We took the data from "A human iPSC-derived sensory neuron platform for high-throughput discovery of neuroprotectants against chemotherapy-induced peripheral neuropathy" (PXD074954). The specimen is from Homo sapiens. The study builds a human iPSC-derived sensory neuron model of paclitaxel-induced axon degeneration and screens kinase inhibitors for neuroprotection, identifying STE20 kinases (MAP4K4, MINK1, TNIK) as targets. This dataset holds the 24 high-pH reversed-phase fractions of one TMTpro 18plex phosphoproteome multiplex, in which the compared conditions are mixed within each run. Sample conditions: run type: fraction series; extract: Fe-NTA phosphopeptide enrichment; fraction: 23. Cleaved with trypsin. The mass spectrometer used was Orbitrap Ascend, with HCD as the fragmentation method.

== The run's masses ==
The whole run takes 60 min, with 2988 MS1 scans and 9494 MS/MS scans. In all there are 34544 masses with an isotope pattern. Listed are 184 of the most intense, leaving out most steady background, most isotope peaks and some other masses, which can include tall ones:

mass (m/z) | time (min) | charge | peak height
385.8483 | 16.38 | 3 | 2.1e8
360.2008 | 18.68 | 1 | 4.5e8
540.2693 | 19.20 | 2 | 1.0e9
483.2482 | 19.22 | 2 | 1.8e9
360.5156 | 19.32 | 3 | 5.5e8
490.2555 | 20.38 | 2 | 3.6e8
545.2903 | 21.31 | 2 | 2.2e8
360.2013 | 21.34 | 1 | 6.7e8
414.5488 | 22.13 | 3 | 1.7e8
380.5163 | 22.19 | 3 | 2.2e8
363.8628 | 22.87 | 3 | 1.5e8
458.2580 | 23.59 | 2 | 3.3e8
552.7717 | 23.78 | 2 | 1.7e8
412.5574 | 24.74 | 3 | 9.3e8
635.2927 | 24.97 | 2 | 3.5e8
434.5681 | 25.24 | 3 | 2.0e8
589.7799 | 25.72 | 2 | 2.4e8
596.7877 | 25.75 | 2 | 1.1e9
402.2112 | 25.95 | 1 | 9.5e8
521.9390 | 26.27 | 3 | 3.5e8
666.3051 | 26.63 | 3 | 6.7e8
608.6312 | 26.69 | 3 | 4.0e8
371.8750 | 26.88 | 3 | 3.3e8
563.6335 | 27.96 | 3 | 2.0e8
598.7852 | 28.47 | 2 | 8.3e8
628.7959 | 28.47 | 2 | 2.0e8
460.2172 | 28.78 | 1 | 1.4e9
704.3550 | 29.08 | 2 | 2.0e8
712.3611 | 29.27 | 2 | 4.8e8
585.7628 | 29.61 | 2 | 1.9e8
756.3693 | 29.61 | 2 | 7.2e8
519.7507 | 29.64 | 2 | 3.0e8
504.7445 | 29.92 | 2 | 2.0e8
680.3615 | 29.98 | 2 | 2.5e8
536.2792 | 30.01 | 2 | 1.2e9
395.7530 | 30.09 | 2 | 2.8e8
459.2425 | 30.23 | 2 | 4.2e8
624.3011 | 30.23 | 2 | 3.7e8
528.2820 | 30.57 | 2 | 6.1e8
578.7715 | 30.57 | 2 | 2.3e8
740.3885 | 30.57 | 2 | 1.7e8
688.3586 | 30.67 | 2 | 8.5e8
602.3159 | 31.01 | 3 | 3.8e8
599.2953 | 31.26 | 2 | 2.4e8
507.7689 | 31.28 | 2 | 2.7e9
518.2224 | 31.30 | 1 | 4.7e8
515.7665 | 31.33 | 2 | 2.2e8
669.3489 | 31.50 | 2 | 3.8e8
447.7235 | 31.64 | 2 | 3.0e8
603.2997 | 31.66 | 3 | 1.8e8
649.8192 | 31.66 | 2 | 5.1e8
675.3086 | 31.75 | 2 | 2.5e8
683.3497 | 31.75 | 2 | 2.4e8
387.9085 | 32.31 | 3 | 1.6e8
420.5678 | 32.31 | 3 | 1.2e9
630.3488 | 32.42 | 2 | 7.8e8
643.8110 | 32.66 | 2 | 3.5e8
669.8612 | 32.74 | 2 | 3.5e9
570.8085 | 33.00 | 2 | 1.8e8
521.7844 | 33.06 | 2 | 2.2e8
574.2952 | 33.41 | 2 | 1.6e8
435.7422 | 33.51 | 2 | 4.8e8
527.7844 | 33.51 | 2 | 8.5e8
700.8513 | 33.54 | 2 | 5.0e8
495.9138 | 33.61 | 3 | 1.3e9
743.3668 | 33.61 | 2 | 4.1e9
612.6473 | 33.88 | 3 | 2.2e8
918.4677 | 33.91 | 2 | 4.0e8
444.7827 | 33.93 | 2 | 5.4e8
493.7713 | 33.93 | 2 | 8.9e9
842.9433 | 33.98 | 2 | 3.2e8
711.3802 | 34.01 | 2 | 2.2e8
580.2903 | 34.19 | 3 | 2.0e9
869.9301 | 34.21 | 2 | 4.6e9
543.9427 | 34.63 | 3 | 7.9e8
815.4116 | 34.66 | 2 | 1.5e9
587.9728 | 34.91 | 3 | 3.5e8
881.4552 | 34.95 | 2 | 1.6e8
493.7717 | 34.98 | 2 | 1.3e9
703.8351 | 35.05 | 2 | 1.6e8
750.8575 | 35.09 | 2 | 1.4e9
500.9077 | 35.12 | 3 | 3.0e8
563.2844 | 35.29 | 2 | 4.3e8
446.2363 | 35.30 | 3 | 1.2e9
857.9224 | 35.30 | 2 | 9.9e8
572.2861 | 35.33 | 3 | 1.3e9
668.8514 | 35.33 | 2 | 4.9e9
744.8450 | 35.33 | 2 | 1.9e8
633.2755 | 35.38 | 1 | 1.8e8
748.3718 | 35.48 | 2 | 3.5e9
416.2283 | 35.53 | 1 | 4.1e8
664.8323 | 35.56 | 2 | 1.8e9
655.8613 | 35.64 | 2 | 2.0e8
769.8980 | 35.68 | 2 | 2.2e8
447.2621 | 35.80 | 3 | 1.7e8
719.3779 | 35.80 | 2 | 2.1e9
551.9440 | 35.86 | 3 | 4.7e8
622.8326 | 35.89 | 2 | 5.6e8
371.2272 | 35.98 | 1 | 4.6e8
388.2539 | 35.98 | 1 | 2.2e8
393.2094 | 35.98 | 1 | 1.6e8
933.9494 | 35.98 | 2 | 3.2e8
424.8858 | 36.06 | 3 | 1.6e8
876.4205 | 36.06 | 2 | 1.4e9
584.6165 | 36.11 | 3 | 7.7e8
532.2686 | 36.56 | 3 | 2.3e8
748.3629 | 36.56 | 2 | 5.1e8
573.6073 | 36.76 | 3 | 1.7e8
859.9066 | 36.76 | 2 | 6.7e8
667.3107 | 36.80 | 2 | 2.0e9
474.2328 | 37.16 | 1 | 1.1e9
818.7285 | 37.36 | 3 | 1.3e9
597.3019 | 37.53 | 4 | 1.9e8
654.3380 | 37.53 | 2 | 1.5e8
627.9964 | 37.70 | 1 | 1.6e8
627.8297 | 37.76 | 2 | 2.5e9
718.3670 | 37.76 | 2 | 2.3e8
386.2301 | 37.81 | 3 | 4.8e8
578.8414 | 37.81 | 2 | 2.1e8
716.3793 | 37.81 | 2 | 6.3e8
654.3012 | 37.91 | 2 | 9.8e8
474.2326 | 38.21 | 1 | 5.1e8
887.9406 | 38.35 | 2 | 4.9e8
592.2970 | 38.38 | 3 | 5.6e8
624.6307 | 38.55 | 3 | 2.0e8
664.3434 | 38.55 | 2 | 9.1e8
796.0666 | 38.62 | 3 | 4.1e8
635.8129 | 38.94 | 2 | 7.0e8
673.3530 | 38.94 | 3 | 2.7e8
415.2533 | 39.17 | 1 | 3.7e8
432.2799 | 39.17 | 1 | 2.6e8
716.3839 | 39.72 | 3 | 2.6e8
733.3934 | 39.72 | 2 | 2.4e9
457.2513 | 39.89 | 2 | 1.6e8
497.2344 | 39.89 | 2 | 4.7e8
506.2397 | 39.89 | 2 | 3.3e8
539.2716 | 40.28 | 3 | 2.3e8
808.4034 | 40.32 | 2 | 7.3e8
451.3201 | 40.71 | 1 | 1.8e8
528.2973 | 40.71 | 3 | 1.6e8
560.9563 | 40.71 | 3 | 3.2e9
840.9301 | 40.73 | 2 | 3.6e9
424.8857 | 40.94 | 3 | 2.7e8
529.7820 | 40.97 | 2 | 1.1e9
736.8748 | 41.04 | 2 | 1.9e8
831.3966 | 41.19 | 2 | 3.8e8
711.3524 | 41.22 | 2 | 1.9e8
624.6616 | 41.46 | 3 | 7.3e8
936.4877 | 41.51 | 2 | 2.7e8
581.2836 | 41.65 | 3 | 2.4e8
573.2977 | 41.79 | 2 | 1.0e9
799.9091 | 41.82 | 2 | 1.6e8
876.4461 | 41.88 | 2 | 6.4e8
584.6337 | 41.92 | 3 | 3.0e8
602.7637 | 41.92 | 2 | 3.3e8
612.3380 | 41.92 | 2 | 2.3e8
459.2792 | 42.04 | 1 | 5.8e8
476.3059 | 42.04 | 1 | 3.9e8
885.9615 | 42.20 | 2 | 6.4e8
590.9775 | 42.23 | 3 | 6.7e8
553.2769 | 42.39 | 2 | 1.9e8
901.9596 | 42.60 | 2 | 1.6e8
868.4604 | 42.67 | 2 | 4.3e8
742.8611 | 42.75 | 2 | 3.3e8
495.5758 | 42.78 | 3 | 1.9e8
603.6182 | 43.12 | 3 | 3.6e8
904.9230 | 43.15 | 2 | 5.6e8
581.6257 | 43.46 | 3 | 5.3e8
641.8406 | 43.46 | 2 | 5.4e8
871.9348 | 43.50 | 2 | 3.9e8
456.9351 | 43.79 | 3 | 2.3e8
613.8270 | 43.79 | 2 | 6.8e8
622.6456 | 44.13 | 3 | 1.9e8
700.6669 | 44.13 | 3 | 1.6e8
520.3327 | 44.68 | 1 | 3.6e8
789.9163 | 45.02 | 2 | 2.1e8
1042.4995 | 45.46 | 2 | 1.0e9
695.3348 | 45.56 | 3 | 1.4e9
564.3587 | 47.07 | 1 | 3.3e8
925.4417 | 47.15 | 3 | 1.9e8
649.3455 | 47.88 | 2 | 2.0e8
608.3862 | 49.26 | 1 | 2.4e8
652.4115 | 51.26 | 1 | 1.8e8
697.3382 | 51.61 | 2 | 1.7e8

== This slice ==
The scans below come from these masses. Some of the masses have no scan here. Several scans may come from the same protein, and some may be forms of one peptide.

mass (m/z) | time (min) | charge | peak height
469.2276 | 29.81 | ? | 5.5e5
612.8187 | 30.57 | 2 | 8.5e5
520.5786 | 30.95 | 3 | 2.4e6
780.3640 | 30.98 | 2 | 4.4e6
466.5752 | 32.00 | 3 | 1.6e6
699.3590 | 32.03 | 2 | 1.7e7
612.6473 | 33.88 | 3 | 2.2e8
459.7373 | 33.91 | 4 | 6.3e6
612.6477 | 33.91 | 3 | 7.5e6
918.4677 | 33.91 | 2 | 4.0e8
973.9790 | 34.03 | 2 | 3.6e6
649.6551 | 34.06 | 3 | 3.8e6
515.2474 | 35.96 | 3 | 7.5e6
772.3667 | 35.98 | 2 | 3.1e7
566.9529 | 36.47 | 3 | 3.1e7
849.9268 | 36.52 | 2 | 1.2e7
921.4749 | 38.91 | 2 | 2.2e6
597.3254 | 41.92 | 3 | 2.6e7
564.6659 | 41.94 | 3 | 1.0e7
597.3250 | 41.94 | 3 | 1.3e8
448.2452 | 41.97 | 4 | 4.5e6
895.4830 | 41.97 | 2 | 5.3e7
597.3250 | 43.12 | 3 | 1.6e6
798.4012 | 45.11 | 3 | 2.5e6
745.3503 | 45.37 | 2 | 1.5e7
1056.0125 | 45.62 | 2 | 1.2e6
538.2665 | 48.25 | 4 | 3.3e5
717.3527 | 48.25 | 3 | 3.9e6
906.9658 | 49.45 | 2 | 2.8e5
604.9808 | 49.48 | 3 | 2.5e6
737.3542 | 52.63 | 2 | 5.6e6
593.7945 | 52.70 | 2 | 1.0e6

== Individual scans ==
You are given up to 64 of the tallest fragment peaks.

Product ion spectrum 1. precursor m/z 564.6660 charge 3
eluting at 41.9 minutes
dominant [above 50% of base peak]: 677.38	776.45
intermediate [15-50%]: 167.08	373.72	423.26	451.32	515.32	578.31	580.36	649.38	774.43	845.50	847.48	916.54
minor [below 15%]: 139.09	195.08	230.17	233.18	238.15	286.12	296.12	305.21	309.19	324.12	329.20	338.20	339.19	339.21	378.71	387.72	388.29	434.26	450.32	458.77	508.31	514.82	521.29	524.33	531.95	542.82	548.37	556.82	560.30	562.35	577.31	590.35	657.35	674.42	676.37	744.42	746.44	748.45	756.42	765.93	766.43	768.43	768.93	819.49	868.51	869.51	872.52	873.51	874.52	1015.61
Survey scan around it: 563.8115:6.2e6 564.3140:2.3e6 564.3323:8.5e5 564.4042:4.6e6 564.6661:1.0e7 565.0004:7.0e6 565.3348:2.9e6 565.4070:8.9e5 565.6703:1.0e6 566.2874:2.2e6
Assignment: (tmtpro)-ESGVVAVS(-h2o)PEK(tmtpro) (0.90)
Fragment matches: internal S(-h2o)P-CO 139.09, internal S(-h2o)P 167.08, internal S(-h2o)PE 296.12, whole tag 305.21, y3++ 339.21, y4++ 373.72, y5++ 423.26, b1+ 434.26, y1+ 451.32, y6++ 458.77, y7++ 508.31, b2+ 521.29, b3-H2O+ 560.30, y2-H2O+ 562.35, b3+ 578.31, y2+ 580.36, a4+ 649.38, b4+ 677.38, y4+ 746.44, a5+ 748.45, b5+ 776.45, a6+ 819.49, y5+ 845.50, b6+ 847.48, y6+ 916.54, y7+ 1015.61

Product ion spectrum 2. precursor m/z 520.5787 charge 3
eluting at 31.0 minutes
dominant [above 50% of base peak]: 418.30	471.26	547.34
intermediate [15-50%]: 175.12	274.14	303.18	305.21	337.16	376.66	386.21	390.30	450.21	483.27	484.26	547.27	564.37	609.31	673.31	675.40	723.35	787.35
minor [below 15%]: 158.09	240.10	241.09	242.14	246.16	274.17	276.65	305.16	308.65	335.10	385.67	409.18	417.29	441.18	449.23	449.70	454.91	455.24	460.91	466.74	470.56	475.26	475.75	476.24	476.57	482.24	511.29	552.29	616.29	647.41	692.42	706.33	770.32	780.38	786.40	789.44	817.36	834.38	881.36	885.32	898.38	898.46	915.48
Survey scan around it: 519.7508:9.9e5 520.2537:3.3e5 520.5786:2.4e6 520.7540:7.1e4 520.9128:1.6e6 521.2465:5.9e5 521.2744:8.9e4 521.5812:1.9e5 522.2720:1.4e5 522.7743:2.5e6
Assignment: (tmtpro)-LEQNGS(ph)PM(ox)GAR (0.99)
Fragment matches: y1-NH3+ 158.09, y1+ 175.12, y5-CH4SO++ 242.14, y2+ 246.16, y5++ 274.14, y3+ 303.18, whole tag 305.21, y6-H3PO4++ 308.65, y7-H3PO4++ 337.16, y4-CH4SO+ 386.21, a1+ 390.30, b1+ 418.30, y4+ 450.21, y5-CH4SO+ 483.27, y5+ 547.27, b2+ 547.34, y6-H3PO4+ 616.29, a3+ 647.41, y7-H3PO4+ 673.31, b3+ 675.40, y8-H3PO4+ 787.35, b4+ 789.44, y8+ 885.32, b6-H3PO4+ 915.48

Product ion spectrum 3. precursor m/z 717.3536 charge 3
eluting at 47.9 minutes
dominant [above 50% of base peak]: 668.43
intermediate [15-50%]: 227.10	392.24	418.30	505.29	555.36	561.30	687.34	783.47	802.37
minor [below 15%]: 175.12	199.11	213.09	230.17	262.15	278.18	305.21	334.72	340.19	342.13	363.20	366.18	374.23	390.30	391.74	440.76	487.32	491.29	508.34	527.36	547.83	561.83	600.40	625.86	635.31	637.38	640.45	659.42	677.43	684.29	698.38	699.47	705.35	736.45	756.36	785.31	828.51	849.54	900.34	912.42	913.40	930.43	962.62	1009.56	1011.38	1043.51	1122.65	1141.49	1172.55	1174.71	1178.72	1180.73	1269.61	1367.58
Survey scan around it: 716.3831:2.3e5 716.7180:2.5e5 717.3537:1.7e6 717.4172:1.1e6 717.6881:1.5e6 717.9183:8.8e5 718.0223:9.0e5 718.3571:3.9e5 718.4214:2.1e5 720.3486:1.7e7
Assignment: (tmtpro)-IHIDPEIQDGS(ph)PTTSR (0.99)
Fragment matches: y1+ 175.12, internal PT 199.11, internal DP 213.09, internal PE 227.10, y2+ 262.15, b2++ 278.18, whole tag 305.21, b3++ 334.72, internal PEI 340.19, internal DPE 342.13, y3+ 363.20, internal HID 366.18, a1+ 390.30, b4++ 392.24, b1+ 418.30, b5++ 440.76, b6++ 505.29, a2+ 527.36, b2+ 555.36, y5+ 561.30, b7++ 561.83, b8++ 625.86, y12-H3PO4++ 635.31, a3+ 640.45, y12++ 684.29, y7-H3PO4+ 687.34, b4+ 783.47, y7+ 785.31, y8-H3PO4+ 802.37, y8+ 900.34, y9-H3PO4+ 930.43, b6+ 1009.56, y9-NH3+ 1011.38, y10-H3PO4+ 1043.51, b7+ 1122.65, y10+ 1141.49, y11-H3PO4+ 1172.55, y12-H3PO4+ 1269.61, y12+ 1367.58

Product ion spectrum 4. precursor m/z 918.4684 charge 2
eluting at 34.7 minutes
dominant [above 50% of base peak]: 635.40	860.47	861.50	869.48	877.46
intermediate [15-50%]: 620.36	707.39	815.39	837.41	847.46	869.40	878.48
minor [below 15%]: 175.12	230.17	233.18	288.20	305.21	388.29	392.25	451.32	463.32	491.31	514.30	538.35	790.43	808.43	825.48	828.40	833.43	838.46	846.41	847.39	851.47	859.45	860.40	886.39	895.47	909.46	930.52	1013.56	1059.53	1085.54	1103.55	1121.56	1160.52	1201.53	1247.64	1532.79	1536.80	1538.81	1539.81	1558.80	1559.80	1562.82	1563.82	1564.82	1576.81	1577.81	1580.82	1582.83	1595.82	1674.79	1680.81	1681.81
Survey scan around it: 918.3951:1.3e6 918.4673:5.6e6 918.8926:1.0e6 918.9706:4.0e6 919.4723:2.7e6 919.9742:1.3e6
Assignment: (tmtpro)-SVESTS(ph)PEPSK(tmtpro) (0.99)
Fragment matches: whole tag 305.21, b1+ 392.25, y1+ 451.32, a2+ 463.32, b2+ 491.31, y2+ 538.35, b3+ 620.36, y3+ 635.40, b4+ 707.39, b5-H2O+ 790.43, b5+ 808.43, y5+ 861.50, parent-H3PO4++ 869.48, b6-H3PO4+ 877.46, parent-H2O++ 909.46, y6-H3PO4+ 930.52, b8-H3PO4+ 1103.55, b8+ 1201.53, y9-H3PO4+ 1247.64

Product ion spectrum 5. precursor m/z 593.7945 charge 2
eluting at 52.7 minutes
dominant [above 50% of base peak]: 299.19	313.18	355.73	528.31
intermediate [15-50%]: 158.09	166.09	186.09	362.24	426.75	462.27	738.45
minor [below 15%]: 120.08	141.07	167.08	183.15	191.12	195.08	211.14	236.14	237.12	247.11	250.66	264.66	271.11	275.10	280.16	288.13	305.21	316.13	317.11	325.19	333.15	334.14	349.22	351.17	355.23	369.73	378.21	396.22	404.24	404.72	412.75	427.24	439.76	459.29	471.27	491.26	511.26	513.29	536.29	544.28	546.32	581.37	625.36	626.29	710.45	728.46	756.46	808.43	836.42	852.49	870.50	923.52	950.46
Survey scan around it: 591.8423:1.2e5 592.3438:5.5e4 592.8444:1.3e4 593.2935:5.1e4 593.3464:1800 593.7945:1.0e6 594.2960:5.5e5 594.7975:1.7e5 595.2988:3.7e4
Assignment: (tmtpro)-GPS(ph)PINAF (0.99)
Fragment matches: imm(F) 120.08, y1+ 166.09, y2+ 237.12, whole tag 305.21, internal PIN 325.19, y3-H2O+ 333.15, y3-NH3+ 334.14, y3+ 351.17, b1+ 362.24, internal PINA 396.22, b2+ 459.29, b3-H3PO4+ 528.31, y5-NH3+ 544.28, b4-H3PO4+ 625.36, b3+ 626.29, b5-H3PO4+ 738.45, a5+ 808.43, b5+ 836.42, b6-H3PO4+ 852.49, b7-H3PO4+ 923.52, b6+ 950.46

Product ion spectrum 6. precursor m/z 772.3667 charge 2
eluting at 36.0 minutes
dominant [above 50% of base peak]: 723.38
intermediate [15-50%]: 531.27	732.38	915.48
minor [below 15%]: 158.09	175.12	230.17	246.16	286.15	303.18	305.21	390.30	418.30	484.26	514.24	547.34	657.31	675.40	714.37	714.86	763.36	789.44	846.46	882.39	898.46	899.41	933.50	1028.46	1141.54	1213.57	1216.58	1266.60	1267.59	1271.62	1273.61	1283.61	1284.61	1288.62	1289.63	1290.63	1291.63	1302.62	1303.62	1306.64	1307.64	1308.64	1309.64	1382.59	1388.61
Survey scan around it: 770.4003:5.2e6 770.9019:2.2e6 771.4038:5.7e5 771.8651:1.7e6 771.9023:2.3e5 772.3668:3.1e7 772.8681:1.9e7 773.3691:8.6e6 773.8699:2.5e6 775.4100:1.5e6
Relative to scan 2, the neutral mass is about 16.00 Da lighter. Recurring here: scan 2's b1+, b2+, b3+, b4+, y1+, y2+ and y3+. Shifted by that mass: that scan's y5+ to 531.27.
Assignment: (tmtpro)-LEQNGS(ph)PMGAR (0.99)
Fragment matches: y1-NH3+ 158.09, y1+ 175.12, y2+ 246.16, y3-NH3+ 286.15, y3+ 303.18, whole tag 305.21, a1+ 390.30, b1+ 418.30, y5-NH3+ 514.24, y5+ 531.27, b2+ 547.34, y7-H3PO4+ 657.31, b3+ 675.40, parent-H3PO4++ 723.38, parent-H2O++ 763.36, b4+ 789.44, b5+ 846.46, y9-H3PO4+ 899.41, b6-H3PO4+ 915.48, y10-H3PO4+ 1028.46

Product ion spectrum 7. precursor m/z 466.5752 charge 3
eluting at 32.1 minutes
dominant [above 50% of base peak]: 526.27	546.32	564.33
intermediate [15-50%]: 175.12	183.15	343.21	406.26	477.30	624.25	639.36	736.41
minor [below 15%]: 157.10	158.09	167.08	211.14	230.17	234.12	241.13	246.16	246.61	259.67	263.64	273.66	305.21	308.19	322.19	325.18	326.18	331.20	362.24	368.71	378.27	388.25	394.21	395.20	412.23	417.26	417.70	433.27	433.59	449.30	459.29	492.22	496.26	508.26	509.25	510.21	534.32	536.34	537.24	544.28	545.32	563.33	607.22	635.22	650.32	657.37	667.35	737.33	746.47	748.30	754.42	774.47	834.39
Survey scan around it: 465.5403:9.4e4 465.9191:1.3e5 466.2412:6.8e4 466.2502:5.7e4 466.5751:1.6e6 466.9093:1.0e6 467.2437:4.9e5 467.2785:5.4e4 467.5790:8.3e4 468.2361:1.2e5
Assignment: (tmtpro)-TASPINS(ph)PAR (0.99)
Fragment matches: y1-NH3+ 158.09, y1+ 175.12, internal PI-CO 183.15, internal PI 211.14, y2+ 246.16, y5-H3PO4++ 263.64, whole tag 305.21, internal PIN 325.18, y3-NH3+ 326.18, y3+ 343.21, y7-H3PO4++ 368.71, a1+ 378.27, b1+ 406.26, y4-H3PO4+ 412.23, y7++ 417.70, a2+ 449.30, b2-H2O+ 459.29, b2+ 477.30, y4+ 510.21, y5-H3PO4+ 526.27, a3+ 536.34, b3-H2O+ 546.32, b3+ 564.33, y5-NH3+ 607.22, y5+ 624.25, y6-H3PO4+ 639.36, y7-H3PO4+ 736.41, y6+ 737.33, a5+ 746.47, b5+ 774.47, y7+ 834.39

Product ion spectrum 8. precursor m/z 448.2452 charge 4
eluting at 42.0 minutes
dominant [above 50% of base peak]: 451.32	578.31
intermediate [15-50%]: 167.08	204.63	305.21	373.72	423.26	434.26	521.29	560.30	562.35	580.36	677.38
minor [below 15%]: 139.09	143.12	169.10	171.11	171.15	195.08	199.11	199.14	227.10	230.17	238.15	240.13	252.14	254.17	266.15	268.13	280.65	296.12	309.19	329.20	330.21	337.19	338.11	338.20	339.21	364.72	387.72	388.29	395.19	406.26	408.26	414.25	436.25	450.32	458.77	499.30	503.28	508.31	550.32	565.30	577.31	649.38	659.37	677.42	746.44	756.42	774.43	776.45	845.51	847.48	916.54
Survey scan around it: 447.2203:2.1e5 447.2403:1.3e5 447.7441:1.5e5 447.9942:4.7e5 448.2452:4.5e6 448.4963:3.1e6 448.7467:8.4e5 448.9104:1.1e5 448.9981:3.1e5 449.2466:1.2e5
Relative to scan 1, the neutral mass is about 97.98 Da heavier. Recurring here: that scan's b2+, b3+, b4+, b5+, b6+, y1+, y2+ and y3++.
Assignment: (tmtpro)-ESGVVAVS(ph)PEK(tmtpro) (0.99)
Fragment matches: internal VA-CO 143.12, internal VA 171.11, internal VV-CO 171.15, internal PE-CO 199.11, internal VV 199.14, internal PE 227.10, whole tag 305.21, y3-H2O++ 330.21, internal AVS(ph) 338.11, y3++ 339.21, y4-H3PO4++ 373.72, a1+ 406.26, y5-H3PO4++ 423.26, b1+ 434.26, y1+ 451.32, y6-H3PO4++ 458.77, b2-H2O+ 503.28, y7-H3PO4++ 508.31, b2+ 521.29, a3+ 550.32, b3-H2O+ 560.30, y2-H2O+ 562.35, b3+ 578.31, y2+ 580.36, a4+ 649.38, b4-H2O+ 659.37, b4+ 677.38, y3+ 677.42, y4-H3PO4+ 746.44, b5+ 776.45, y5-H3PO4+ 845.51, b6+ 847.48, y6-H3PO4+ 916.54

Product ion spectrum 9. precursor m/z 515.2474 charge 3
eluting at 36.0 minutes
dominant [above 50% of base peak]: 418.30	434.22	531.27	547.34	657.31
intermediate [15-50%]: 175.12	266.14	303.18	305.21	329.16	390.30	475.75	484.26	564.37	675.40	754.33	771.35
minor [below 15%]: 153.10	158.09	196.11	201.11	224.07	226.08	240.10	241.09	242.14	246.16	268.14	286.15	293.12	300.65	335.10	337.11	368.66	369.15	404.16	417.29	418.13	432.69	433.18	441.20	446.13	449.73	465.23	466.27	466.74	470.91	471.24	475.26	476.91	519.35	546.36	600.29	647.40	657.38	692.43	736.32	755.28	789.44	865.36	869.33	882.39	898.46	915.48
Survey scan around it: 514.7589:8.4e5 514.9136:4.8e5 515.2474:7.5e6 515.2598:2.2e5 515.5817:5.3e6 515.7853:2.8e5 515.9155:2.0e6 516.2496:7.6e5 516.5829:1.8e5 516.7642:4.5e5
Same neutral mass as scan 6, at another charge and at about the same time. Shared peaks include that scan's b1+, b2+, b3+, b4+, y1+, y2+, y3+ and y5+.
Assignment: (tmtpro)-LEQNGS(ph)PMGAR (0.99)
Fragment matches: y1-NH3+ 158.09, y1+ 175.12, y2+ 246.16, y5++ 266.14, y3-NH3+ 286.15, y6-H3PO4++ 300.65, y3+ 303.18, whole tag 305.21, y7-H3PO4++ 329.16, a1+ 390.30, b1+ 418.30, y4+ 434.22, a2+ 519.35, y5+ 531.27, b2+ 547.34, y6-H3PO4+ 600.29, a3+ 647.40, y7-H3PO4+ 657.31, b3-H2O+ 657.38, b3+ 675.40, y7+ 755.28, y8-H3PO4+ 771.35, b4+ 789.44, y8+ 869.33, b6-H3PO4+ 915.48

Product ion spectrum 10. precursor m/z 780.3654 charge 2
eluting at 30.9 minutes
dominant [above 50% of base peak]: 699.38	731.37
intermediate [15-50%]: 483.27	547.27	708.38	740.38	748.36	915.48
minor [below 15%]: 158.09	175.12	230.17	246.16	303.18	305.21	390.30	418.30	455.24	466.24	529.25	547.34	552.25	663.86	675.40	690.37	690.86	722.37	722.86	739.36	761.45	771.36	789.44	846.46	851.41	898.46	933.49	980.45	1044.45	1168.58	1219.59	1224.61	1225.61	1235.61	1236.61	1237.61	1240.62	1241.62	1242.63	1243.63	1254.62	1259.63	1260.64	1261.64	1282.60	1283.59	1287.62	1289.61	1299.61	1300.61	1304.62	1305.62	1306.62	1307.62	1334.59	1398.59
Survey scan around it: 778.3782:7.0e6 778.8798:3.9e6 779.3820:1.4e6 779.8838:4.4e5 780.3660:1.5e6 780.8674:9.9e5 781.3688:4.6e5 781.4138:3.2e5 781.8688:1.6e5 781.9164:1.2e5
Same neutral mass as scan 2, in a different charge state and at about the same time. Shared peaks include that scan's b1+, b2+, b3+, b4+, y1+, y2+, y3+ and y5+.
Assignment: (tmtpro)-LEQNGS(ph)PM(ox)GAR (0.99)
Fragment matches: y1-NH3+ 158.09, y1+ 175.12, y2+ 246.16, y3+ 303.18, whole tag 305.21, a1+ 390.30, b1+ 418.30, y5-CH4SO+ 483.27, y5+ 547.27, b2+ 547.34, b3+ 675.40, parent-H3PO4++ 731.37, parent-CH4SO++ 748.36, a4+ 761.45, parent-H2O++ 771.36, b4+ 789.44, b5+ 846.46, b6-H3PO4+ 915.48, y10-H3PO4+ 1044.45, b10-H3PO4+ 1287.62

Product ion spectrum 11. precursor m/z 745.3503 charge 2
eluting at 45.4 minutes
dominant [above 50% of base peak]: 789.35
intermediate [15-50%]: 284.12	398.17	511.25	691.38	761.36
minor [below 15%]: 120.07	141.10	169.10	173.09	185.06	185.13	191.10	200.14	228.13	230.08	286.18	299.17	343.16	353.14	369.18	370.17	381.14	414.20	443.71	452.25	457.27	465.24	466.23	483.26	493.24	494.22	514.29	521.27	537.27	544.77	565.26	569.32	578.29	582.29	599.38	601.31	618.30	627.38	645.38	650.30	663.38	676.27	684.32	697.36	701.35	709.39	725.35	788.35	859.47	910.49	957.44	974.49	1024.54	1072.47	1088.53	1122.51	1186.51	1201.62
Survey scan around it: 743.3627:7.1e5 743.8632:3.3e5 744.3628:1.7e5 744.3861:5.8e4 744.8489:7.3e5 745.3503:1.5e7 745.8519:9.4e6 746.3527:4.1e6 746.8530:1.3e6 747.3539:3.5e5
Assignment: (tmtpro)-M(ox)S(ph)GLPADNLAT (0.99)
Fragment matches: y1+ 120.07, internal PA-CO 141.10, internal PA 169.10, y2-H2O+ 173.09, internal LA 185.13, y2+ 191.10, internal NL-CO 200.14, internal NL 228.13, internal DN 230.08, internal PAD 284.12, y3-H2O+ 286.18, internal NLA 299.17, internal DNL 343.16, internal PADN 398.17, internal ADNL 414.20, b1+ 452.25, internal PADNL 511.25, b2-H3PO4+ 521.27, b3-H3PO4+ 578.29, internal PADNLA 582.29, b3+ 676.27, y7-NH3+ 684.32, b4-H3PO4+ 691.38, y7+ 701.35, b4-CH4SO+ 725.35, a4+ 761.36, b4+ 789.35, b6-H3PO4+ 859.47, b6+ 957.44, b7-H3PO4+ 974.49, b7+ 1072.47, b8-H3PO4+ 1088.53, b8-CH4SO+ 1122.51, b8+ 1186.51, b9-H3PO4+ 1201.62

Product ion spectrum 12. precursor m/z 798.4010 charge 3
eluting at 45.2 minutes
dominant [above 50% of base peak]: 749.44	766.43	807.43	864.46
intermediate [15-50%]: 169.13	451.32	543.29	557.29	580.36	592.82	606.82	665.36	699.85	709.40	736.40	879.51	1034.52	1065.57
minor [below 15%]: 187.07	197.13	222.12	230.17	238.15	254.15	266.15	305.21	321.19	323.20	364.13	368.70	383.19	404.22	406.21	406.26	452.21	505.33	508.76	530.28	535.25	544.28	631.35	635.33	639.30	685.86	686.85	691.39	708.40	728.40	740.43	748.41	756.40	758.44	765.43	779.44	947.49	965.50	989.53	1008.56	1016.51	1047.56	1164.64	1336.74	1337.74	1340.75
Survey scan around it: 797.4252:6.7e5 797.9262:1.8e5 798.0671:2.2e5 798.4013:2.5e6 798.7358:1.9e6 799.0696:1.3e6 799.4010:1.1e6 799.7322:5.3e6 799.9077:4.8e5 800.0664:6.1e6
Assignment: (tmtpro)-TVC(cam)AAGTS(ph)PVGEIGEEK(tmtpro) (0.99)
Fragment matches: internal PV-CO 169.13, internal GE 187.07, internal PV 197.13, internal PVG 254.15, whole tag 305.21, internal S(ph)PV 364.13, internal PVGE 383.19, b1+ 406.26, y1+ 451.32, b2+ 505.33, y2+ 580.36, y9++ 631.35, b3+ 665.36, y3-H2O+ 691.39, a4+ 708.40, y3+ 709.40, b4+ 736.40, y4-H2O+ 748.41, y4+ 766.43, a5+ 779.44, b5+ 807.43, b6+ 864.46, y5+ 879.51, b7-H2O+ 947.49, b7+ 965.50, y6+ 1008.56, b8-H3PO4+ 1034.52, y7-H2O+ 1047.56, y7+ 1065.57, y8+ 1164.64

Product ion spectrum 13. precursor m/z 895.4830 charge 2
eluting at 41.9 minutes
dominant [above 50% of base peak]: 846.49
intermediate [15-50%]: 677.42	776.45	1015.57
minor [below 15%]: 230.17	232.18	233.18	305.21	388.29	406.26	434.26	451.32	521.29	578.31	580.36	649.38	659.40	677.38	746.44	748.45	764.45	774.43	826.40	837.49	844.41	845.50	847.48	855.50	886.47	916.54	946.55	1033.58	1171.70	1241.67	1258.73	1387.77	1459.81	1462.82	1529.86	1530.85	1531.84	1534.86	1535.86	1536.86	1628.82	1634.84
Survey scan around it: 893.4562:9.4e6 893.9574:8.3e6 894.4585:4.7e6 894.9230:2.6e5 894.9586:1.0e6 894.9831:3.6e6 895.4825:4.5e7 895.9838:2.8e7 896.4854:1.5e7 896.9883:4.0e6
Same neutral mass as scan 8, at another charge and at about the same time. Shared peaks include scan 8's b2+, b3+, b4+, b5+, b6+, y1+, y2+ and y3+.
Assignment: (tmtpro)-ESGVVAVS(ph)PEK(tmtpro) (0.99)
Fragment matches: whole tag 305.21, a1+ 406.26, b1+ 434.26, y1+ 451.32, b2+ 521.29, b3+ 578.31, y2+ 580.36, a4+ 649.38, y3-H2O+ 659.40, b4+ 677.38, y3+ 677.42, y4-H3PO4+ 746.44, a5+ 748.45, b5+ 776.45, y4-H2O+ 826.40, y4+ 844.41, y5-H3PO4+ 845.50, parent-H3PO4++ 846.49, b6+ 847.48, parent-H2O++ 886.47, y6-H3PO4+ 916.54, b7+ 946.55, b8-H3PO4+ 1015.57, y9-H3PO4+ 1171.70, b10-H3PO4+ 1241.67, y10-H3PO4+ 1258.73

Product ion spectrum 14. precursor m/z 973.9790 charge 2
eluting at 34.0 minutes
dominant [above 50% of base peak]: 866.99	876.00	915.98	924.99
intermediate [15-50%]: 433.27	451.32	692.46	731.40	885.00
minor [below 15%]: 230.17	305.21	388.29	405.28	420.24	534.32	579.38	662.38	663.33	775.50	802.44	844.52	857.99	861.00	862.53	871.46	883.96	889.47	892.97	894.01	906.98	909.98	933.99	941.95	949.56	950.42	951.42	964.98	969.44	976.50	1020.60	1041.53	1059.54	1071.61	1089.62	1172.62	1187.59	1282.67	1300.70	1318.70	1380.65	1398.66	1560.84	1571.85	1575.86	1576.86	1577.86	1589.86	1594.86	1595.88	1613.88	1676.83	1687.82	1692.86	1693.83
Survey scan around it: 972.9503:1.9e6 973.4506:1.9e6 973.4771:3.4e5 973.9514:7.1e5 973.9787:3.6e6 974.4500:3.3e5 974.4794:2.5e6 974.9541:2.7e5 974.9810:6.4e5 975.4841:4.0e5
Assignment: (tmtpro)-QTQS(ph)ASST(ph)LQK(tmtpro) (0.98)
Fragment matches: whole tag 305.21, a1+ 405.28, b1+ 433.27, y1+ 451.32, b2+ 534.32, y2+ 579.38, b3+ 662.38, y3+ 692.46, b4-H3PO4+ 731.40, y4-H3PO4+ 775.50, b5-H3PO4+ 802.44, y5-H3PO4+ 862.53, b6-H3PO4+ 889.47, parent-H3PO4++ 924.99, y6-H3PO4+ 949.56, parent-H2O++ 964.98, b6-H2O+ 969.44, b7-H3PO4+ 976.50, y7-H3PO4+ 1020.60, y8-H3PO4+ 1187.59, b10-H3PO4+ 1398.66

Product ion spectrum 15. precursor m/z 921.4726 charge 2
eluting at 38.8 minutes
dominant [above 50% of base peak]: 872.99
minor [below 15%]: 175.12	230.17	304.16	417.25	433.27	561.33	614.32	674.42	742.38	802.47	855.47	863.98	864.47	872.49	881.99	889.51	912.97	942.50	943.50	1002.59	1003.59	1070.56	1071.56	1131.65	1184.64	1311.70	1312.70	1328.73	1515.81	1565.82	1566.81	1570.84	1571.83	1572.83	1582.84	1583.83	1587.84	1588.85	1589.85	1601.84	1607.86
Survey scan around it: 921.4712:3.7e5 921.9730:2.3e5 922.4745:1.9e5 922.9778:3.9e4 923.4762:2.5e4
Assignment: (tmtpro)-QQIQSIQQS(ph)IER (0.90)
Fragment matches: y1+ 175.12, y2+ 304.16, y3+ 417.25, b1+ 433.27, b2+ 561.33, y5-H3PO4+ 614.32, b3+ 674.42, y6-H3PO4+ 742.38, b4+ 802.47, y7-H3PO4+ 855.47, parent-H3PO4++ 872.49, b5+ 889.51, y8-H3PO4+ 942.50, b6+ 1002.59, b6+ M+1 1003.59, y9-H3PO4+ 1070.56, y11-H3PO4+ 1311.70

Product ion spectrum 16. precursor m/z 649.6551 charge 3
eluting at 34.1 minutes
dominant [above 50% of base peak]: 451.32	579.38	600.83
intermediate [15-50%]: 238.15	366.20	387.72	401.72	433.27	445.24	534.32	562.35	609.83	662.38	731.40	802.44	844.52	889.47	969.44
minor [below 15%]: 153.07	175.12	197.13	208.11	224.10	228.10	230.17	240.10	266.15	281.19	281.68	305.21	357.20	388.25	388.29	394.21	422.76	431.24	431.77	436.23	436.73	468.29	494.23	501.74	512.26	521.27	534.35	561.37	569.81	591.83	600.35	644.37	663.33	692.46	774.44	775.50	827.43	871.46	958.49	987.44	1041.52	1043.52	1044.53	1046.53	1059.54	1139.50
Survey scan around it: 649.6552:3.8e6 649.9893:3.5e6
The same neutral mass as scan 14, in a different charge state and at about the same time. The peaks in common include scan 14's b1+, b2+, b3+, y1+, y2+ and y3+.
Assignment: (tmtpro)-QTQS(ph)ASST(ph)LQK(tmtpro) (0.95)
Fragment matches: y2-NH3++ 281.68, whole tag 305.21, y4-H3PO4++ 388.25, y5-H3PO4++ 431.77, b1+ 433.27, y1+ 451.32, b2+ 534.32, y2-H2O+ 561.37, y2-NH3+ 562.35, y2+ 579.38, b3-H2O+ 644.37, b3+ 662.38, y3+ 692.46, b4-H3PO4+ 731.40, y4-H3PO4+ 775.50, b5-H3PO4+ 802.44, b6-H3PO4+ 889.47, b6-H2O+ 969.44, b6+ 987.44

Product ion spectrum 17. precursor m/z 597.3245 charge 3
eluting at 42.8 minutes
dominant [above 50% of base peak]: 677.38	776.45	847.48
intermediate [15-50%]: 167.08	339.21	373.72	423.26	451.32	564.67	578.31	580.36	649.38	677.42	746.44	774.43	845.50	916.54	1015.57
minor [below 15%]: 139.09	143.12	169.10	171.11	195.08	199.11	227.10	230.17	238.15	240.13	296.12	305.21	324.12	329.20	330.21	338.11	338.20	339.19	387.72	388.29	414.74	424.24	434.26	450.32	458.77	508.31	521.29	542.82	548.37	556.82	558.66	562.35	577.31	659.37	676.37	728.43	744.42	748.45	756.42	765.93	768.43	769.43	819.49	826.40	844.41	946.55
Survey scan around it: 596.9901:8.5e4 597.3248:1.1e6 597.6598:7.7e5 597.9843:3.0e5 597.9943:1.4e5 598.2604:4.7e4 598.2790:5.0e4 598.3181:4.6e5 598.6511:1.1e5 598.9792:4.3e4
Same neutral mass as scan 8, at another charge. Recurring here: scan 8's b3+, b4+, b5+, b6+, y1+, y2+, y3+ and y3++.
Assignment: (tmtpro)-ESGVVAVS(ph)PEK(tmtpro) (0.99)
Fragment matches: internal VA-CO 143.12, internal VA 171.11, internal PE-CO 199.11, internal PE 227.10, whole tag 305.21, y3-H2O++ 330.21, internal AVS(ph) 338.11, y3++ 339.21, y4-H3PO4++ 373.72, y5-H3PO4++ 423.26, b1+ 434.26, y1+ 451.32, y6-H3PO4++ 458.77, y7-H3PO4++ 508.31, b2+ 521.29, y2-H2O+ 562.35, parent-H3PO4+++ 564.67, b3+ 578.31, y2+ 580.36, a4+ 649.38, b4-H2O+ 659.37, b4+ 677.38, y3+ 677.42, y4-H3PO4+ 746.44, a5+ 748.45, b5+ 776.45, a6+ 819.49, y4-H2O+ 826.40, y4+ 844.41, y5-H3PO4+ 845.50, b6+ 847.48, y6-H3PO4+ 916.54, b7+ 946.55, b8-H3PO4+ 1015.57

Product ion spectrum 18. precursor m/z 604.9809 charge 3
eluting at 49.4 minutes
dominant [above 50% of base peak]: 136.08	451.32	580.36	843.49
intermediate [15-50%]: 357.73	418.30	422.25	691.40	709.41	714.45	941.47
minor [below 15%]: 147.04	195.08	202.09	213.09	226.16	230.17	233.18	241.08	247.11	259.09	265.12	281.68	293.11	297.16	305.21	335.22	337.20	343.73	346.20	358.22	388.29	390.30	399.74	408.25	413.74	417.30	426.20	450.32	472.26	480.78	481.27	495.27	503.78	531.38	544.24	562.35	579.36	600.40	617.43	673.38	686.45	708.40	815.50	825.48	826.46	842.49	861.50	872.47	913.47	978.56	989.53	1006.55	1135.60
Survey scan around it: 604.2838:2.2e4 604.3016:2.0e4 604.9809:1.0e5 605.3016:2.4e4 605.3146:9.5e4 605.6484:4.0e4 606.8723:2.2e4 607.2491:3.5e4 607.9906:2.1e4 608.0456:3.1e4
Assignment: (tmtpro)-ILS(ph)NEYEEK(tmtpro) (0.99)
Fragment matches: imm(Y) 136.08, y1++ 226.16, internal EE-H2O 241.08, internal EE 259.09, internal EY-CO 265.12, y2-H2O++ 281.68, internal EY 293.11, whole tag 305.21, y3-H2O++ 346.20, a1+ 390.30, b1+ 418.30, y1+ 451.32, b2+ 531.38, y2-H2O+ 562.35, y2+ 580.36, b3-H3PO4+ 600.40, y3-H2O+ 691.40, y3+ 709.41, b4-H3PO4+ 714.45, b5-H3PO4+ 843.49, y4+ 872.47, a5+ 913.47, b5+ 941.47, b6-H3PO4+ 1006.55, b7-H3PO4+ 1135.60

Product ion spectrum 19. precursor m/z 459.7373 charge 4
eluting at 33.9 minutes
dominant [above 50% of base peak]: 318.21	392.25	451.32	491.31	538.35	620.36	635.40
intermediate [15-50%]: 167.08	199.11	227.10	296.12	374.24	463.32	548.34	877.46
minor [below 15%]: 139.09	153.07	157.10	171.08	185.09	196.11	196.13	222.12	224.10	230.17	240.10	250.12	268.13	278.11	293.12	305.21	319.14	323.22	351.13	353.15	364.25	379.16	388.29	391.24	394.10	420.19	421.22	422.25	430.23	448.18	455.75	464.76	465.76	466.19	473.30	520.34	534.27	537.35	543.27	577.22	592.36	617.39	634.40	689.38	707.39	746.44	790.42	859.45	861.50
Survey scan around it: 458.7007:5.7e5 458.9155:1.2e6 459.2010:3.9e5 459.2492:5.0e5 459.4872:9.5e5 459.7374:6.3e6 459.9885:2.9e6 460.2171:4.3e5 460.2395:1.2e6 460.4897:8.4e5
Same neutral mass as scan 4, in a different charge state. The peaks in common include scan 4's b1+, b2+, b3+, b4+, y1+, y2+, y3+ and y5+.
Assignment: (tmtpro)-SVESTS(ph)PEPSK(tmtpro) (0.90); or (tmtpro)-SVEST(ph)SPEPSK(tmtpro) (0.05)
The site of the modification is ambiguous.
Fragment matches (best match): internal PS-CO 157.10, internal PS-H2O 167.08, internal PS 185.09, internal PE-CO 199.11, internal PE 227.10, whole tag 305.21, y3++ 318.21, a1+ 364.25, b1+ 392.25, internal S(ph)PE 394.10, y5-H2O++ 422.25, y1+ 451.32, a2+ 463.32, y6-H3PO4++ 465.76, b2-H2O+ 473.30, b2+ 491.31, y2-H2O+ 520.34, y2+ 538.35, a3+ 592.36, y3-H2O+ 617.39, b3+ 620.36, y3+ 635.40, b4-H2O+ 689.38, b4+ 707.39, y4-H2O+ 746.44, b5-H2O+ 790.42, y5+ 861.50, b6-H3PO4+ 877.46

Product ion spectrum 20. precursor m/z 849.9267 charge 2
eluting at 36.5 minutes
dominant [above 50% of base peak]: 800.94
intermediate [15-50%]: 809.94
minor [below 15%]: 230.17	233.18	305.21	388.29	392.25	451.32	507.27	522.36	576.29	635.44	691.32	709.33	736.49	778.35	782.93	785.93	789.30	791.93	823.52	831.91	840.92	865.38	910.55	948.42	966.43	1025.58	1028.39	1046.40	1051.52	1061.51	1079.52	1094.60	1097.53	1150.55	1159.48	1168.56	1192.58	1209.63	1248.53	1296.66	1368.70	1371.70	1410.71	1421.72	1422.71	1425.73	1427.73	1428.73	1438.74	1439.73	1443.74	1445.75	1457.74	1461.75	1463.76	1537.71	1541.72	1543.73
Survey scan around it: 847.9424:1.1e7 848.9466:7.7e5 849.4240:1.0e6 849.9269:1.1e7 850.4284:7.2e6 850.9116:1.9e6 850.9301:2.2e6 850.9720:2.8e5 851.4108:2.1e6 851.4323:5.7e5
Assignment: (tmtpro)-SDS(ph)DSSTLAK(tmtpro) (0.99)
Fragment matches: whole tag 305.21, b1+ 392.25, y1+ 451.32, b2+ 507.27, y2+ 522.36, b3-H3PO4+ 576.29, y3+ 635.44, b4-H3PO4+ 691.32, y4+ 736.49, b5-H3PO4+ 778.35, b4+ 789.30, parent-H3PO4++ 800.94, y5+ 823.52, parent-H2O++ 840.92, b6-H3PO4+ 865.38, y6+ 910.55, b7-H3PO4+ 966.43, y7+ 1025.58, b7-H2O+ 1046.40, b8-H3PO4+ 1079.52, y8-H3PO4+ 1094.60, b9-H3PO4+ 1150.55, b8-H2O+ 1159.48, y8+ 1192.58, y9-H3PO4+ 1209.63, b9+ 1248.53

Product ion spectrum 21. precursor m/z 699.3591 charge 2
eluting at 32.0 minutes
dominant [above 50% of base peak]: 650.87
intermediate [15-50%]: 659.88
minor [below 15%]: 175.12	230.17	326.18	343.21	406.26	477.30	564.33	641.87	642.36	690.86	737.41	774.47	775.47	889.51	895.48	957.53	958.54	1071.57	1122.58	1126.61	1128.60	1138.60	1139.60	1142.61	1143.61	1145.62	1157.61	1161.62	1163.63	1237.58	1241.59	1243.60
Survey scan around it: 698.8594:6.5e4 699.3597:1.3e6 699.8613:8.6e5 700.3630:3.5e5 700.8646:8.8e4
The same neutral mass as scan 7, in a different charge state and at about the same time. Shared peaks include scan 7's b1+, b2+, b3+, b5+, y1+ and y3+.
Assignment: (tmtpro)-TASPINS(ph)PAR (0.90)
Fragment matches: y1+ 175.12, y3-NH3+ 326.18, y3+ 343.21, b1+ 406.26, b2+ 477.30, b3+ 564.33, b5+ 774.47, b7-H3PO4+ 957.53

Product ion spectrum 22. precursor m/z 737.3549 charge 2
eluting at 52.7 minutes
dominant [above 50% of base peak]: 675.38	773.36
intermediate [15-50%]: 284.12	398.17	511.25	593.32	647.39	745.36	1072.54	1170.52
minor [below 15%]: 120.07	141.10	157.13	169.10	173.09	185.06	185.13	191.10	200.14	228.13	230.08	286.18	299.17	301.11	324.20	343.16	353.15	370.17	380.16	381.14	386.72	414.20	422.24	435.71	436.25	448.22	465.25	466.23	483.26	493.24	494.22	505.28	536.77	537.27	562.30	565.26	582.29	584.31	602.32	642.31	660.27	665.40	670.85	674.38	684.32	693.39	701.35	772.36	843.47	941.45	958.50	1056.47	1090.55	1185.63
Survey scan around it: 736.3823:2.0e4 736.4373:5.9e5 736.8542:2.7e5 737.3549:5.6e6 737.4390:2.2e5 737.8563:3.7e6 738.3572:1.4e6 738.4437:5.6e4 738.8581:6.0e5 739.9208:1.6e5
Relative to scan 11, the neutral mass is about 15.99 Da lighter. Shared peaks include that scan's y1+, y2+ and y7+. Moved by the same mass: that scan's b1+ to 436.25, b3+ to 660.27, b4+ to 773.36, b6+ to 941.45, b7+ to 1056.47.
Assignment: (tmtpro)-MS(ph)GLPADNLAT (0.99)
Fragment matches: y1+ 120.07, internal PA-CO 141.10, internal LA-CO 157.13, internal PA 169.10, y2-H2O+ 173.09, internal LA 185.13, y2+ 191.10, internal NL-CO 200.14, internal NL 228.13, internal DN 230.08, internal PAD 284.12, y3-H2O+ 286.18, internal NLA 299.17, internal ADN 301.11, internal DNL 343.16, internal PADN 398.17, internal ADNL 414.20, b1+ 436.25, b2-H3PO4+ 505.28, internal PADNL 511.25, b3-H3PO4+ 562.30, internal PADNLA 582.29, b3+ 660.27, b4-H3PO4+ 675.38, y7-NH3+ 684.32, y7+ 701.35, a4+ 745.36, b4+ 773.36, b6-H3PO4+ 843.47, b6+ 941.45, b7-H3PO4+ 958.50, b7+ 1056.47, b8-H3PO4+ 1072.54, b8+ 1170.52, b9-H3PO4+ 1185.63

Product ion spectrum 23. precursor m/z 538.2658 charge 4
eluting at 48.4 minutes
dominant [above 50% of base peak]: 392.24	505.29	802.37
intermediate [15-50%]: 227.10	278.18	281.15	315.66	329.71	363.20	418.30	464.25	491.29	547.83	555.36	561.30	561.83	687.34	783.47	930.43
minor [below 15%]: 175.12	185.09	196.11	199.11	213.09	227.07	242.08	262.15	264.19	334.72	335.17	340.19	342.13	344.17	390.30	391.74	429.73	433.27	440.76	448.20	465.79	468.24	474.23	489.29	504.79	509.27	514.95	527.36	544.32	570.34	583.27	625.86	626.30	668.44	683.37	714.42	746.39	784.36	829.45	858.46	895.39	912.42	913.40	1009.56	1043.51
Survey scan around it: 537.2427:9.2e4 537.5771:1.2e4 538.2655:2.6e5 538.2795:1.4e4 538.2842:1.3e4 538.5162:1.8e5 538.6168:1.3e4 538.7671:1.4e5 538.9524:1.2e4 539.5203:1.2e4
The same neutral mass as scan 3, in a different charge state and at about the same time. Shared peaks include scan 3's b6+, b6++, b7++, b8++, y1+, y2+, y3+ and y5+.
Assignment: (tmtpro)-IHIDPEIQDGS(ph)PTTSR (0.99)
Fragment matches: y1+ 175.12, internal DP-CO 185.09, internal PT 199.11, internal DP 213.09, internal PE 227.10, y2+ 262.15, b2++ 278.18, y5++ 281.15, y6-H3PO4++ 315.66, b3++ 334.72, internal PEI 340.19, internal DPE 342.13, y7-H3PO4++ 344.17, y3+ 363.20, a1+ 390.30, b4++ 392.24, b1+ 418.30, b5++ 440.76, y4+ 464.25, internal PEIQ 468.24, b6++ 505.29, a2+ 527.36, b2+ 555.36, y5+ 561.30, b7++ 561.83, internal PEIQD 583.27, b8++ 625.86, b3+ 668.44, b9++ 683.37, y7-H3PO4+ 687.34, b11-H3PO4++ 746.39, b4+ 783.47, y8-H3PO4+ 802.37, y9-H3PO4+ 930.43, b6+ 1009.56, y10-H3PO4+ 1043.51

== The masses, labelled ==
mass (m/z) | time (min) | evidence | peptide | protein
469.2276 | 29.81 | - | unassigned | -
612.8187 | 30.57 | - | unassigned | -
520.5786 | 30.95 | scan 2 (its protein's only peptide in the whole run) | (tmtpro)-LEQNGS(ph)PM(ox)GAR | SATB2 (rests on one peptide)
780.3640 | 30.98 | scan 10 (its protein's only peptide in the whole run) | (tmtpro)-LEQNGS(ph)PM(ox)GAR | SATB2 (rests on one peptide)
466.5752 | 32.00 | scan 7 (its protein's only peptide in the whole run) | (tmtpro)-TASPINS(ph)PAR | FSD1 (rests on one peptide)
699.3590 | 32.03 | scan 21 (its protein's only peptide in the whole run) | (tmtpro)-TASPINS(ph)PAR | FSD1 (rests on one peptide)
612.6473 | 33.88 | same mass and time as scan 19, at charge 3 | (tmtpro)-SVESTS(ph)PEPSK(tmtpro) (site uncertain) | SON
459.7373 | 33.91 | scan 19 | (tmtpro)-SVESTS(ph)PEPSK(tmtpro) (site uncertain) | SON
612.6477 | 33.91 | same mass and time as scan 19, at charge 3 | (tmtpro)-SVESTS(ph)PEPSK(tmtpro) (site uncertain) | SON
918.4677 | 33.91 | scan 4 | (tmtpro)-SVESTS(ph)PEPSK(tmtpro) | SON
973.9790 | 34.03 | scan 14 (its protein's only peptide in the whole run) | (tmtpro)-QTQS(ph)ASST(ph)LQK(tmtpro) | MAP4K4 (rests on one peptide)
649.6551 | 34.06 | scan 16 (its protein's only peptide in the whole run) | (tmtpro)-QTQS(ph)ASST(ph)LQK(tmtpro) | MAP4K4 (rests on one peptide)
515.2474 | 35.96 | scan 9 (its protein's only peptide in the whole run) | (tmtpro)-LEQNGS(ph)PMGAR | SATB2 (rests on one peptide)
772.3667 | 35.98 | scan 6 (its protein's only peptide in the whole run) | (tmtpro)-LEQNGS(ph)PMGAR | SATB2 (rests on one peptide)
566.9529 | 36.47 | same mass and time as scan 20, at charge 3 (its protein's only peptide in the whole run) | (tmtpro)-SDS(ph)DSSTLAK(tmtpro) | WWC2 (rests on one peptide)
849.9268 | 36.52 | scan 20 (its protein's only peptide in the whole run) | (tmtpro)-SDS(ph)DSSTLAK(tmtpro) | WWC2 (rests on one peptide)
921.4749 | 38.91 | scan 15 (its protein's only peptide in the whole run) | (tmtpro)-QQIQSIQQS(ph)IER | SNU13 (rests on one peptide)
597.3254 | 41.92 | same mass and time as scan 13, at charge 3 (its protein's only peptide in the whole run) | (tmtpro)-ESGVVAVS(ph)PEK(tmtpro) | SPEN (rests on one peptide)
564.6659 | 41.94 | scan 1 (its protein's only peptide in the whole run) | (tmtpro)-ESGVVAVS(-h2o)PEK(tmtpro) | SPEN (rests on one peptide)
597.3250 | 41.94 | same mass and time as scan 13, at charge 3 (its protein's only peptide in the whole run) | (tmtpro)-ESGVVAVS(ph)PEK(tmtpro) | SPEN (rests on one peptide)
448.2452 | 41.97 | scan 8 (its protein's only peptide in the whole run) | (tmtpro)-ESGVVAVS(ph)PEK(tmtpro) | SPEN (rests on one peptide)
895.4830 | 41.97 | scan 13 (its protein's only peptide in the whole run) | (tmtpro)-ESGVVAVS(ph)PEK(tmtpro) | SPEN (rests on one peptide)
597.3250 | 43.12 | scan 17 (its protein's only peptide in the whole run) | (tmtpro)-ESGVVAVS(ph)PEK(tmtpro) | SPEN (rests on one peptide)
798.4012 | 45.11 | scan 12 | (tmtpro)-TVC(cam)AAGTS(ph)PVGEIGEEK(tmtpro) | SON
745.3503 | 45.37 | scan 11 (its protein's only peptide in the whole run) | (tmtpro)-M(ox)S(ph)GLPADNLAT | ADCYAP1R1 (rests on one peptide)
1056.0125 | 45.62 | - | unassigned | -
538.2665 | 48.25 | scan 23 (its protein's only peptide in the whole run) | (tmtpro)-IHIDPEIQDGS(ph)PTTSR | PDLIM4 (rests on one peptide)
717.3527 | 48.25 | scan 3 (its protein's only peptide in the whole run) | (tmtpro)-IHIDPEIQDGS(ph)PTTSR | PDLIM4 (rests on one peptide)
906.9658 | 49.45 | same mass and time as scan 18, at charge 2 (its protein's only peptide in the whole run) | (tmtpro)-ILS(ph)NEYEEK(tmtpro) | CCDC80 (rests on one peptide)
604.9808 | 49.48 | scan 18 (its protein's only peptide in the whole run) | (tmtpro)-ILS(ph)NEYEEK(tmtpro) | CCDC80 (rests on one peptide)
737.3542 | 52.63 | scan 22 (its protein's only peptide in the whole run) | (tmtpro)-MS(ph)GLPADNLAT | ADCYAP1R1 (rests on one peptide)
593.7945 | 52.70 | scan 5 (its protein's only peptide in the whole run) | (tmtpro)-GPS(ph)PINAF | TNRC6A (rests on one peptide)

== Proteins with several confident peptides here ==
- Scans 4, 12 and 19: 2 peptides of Protein SON (SON, P18583). These scans cover residues 278-288 and 1549-1565 of its 2426 residues.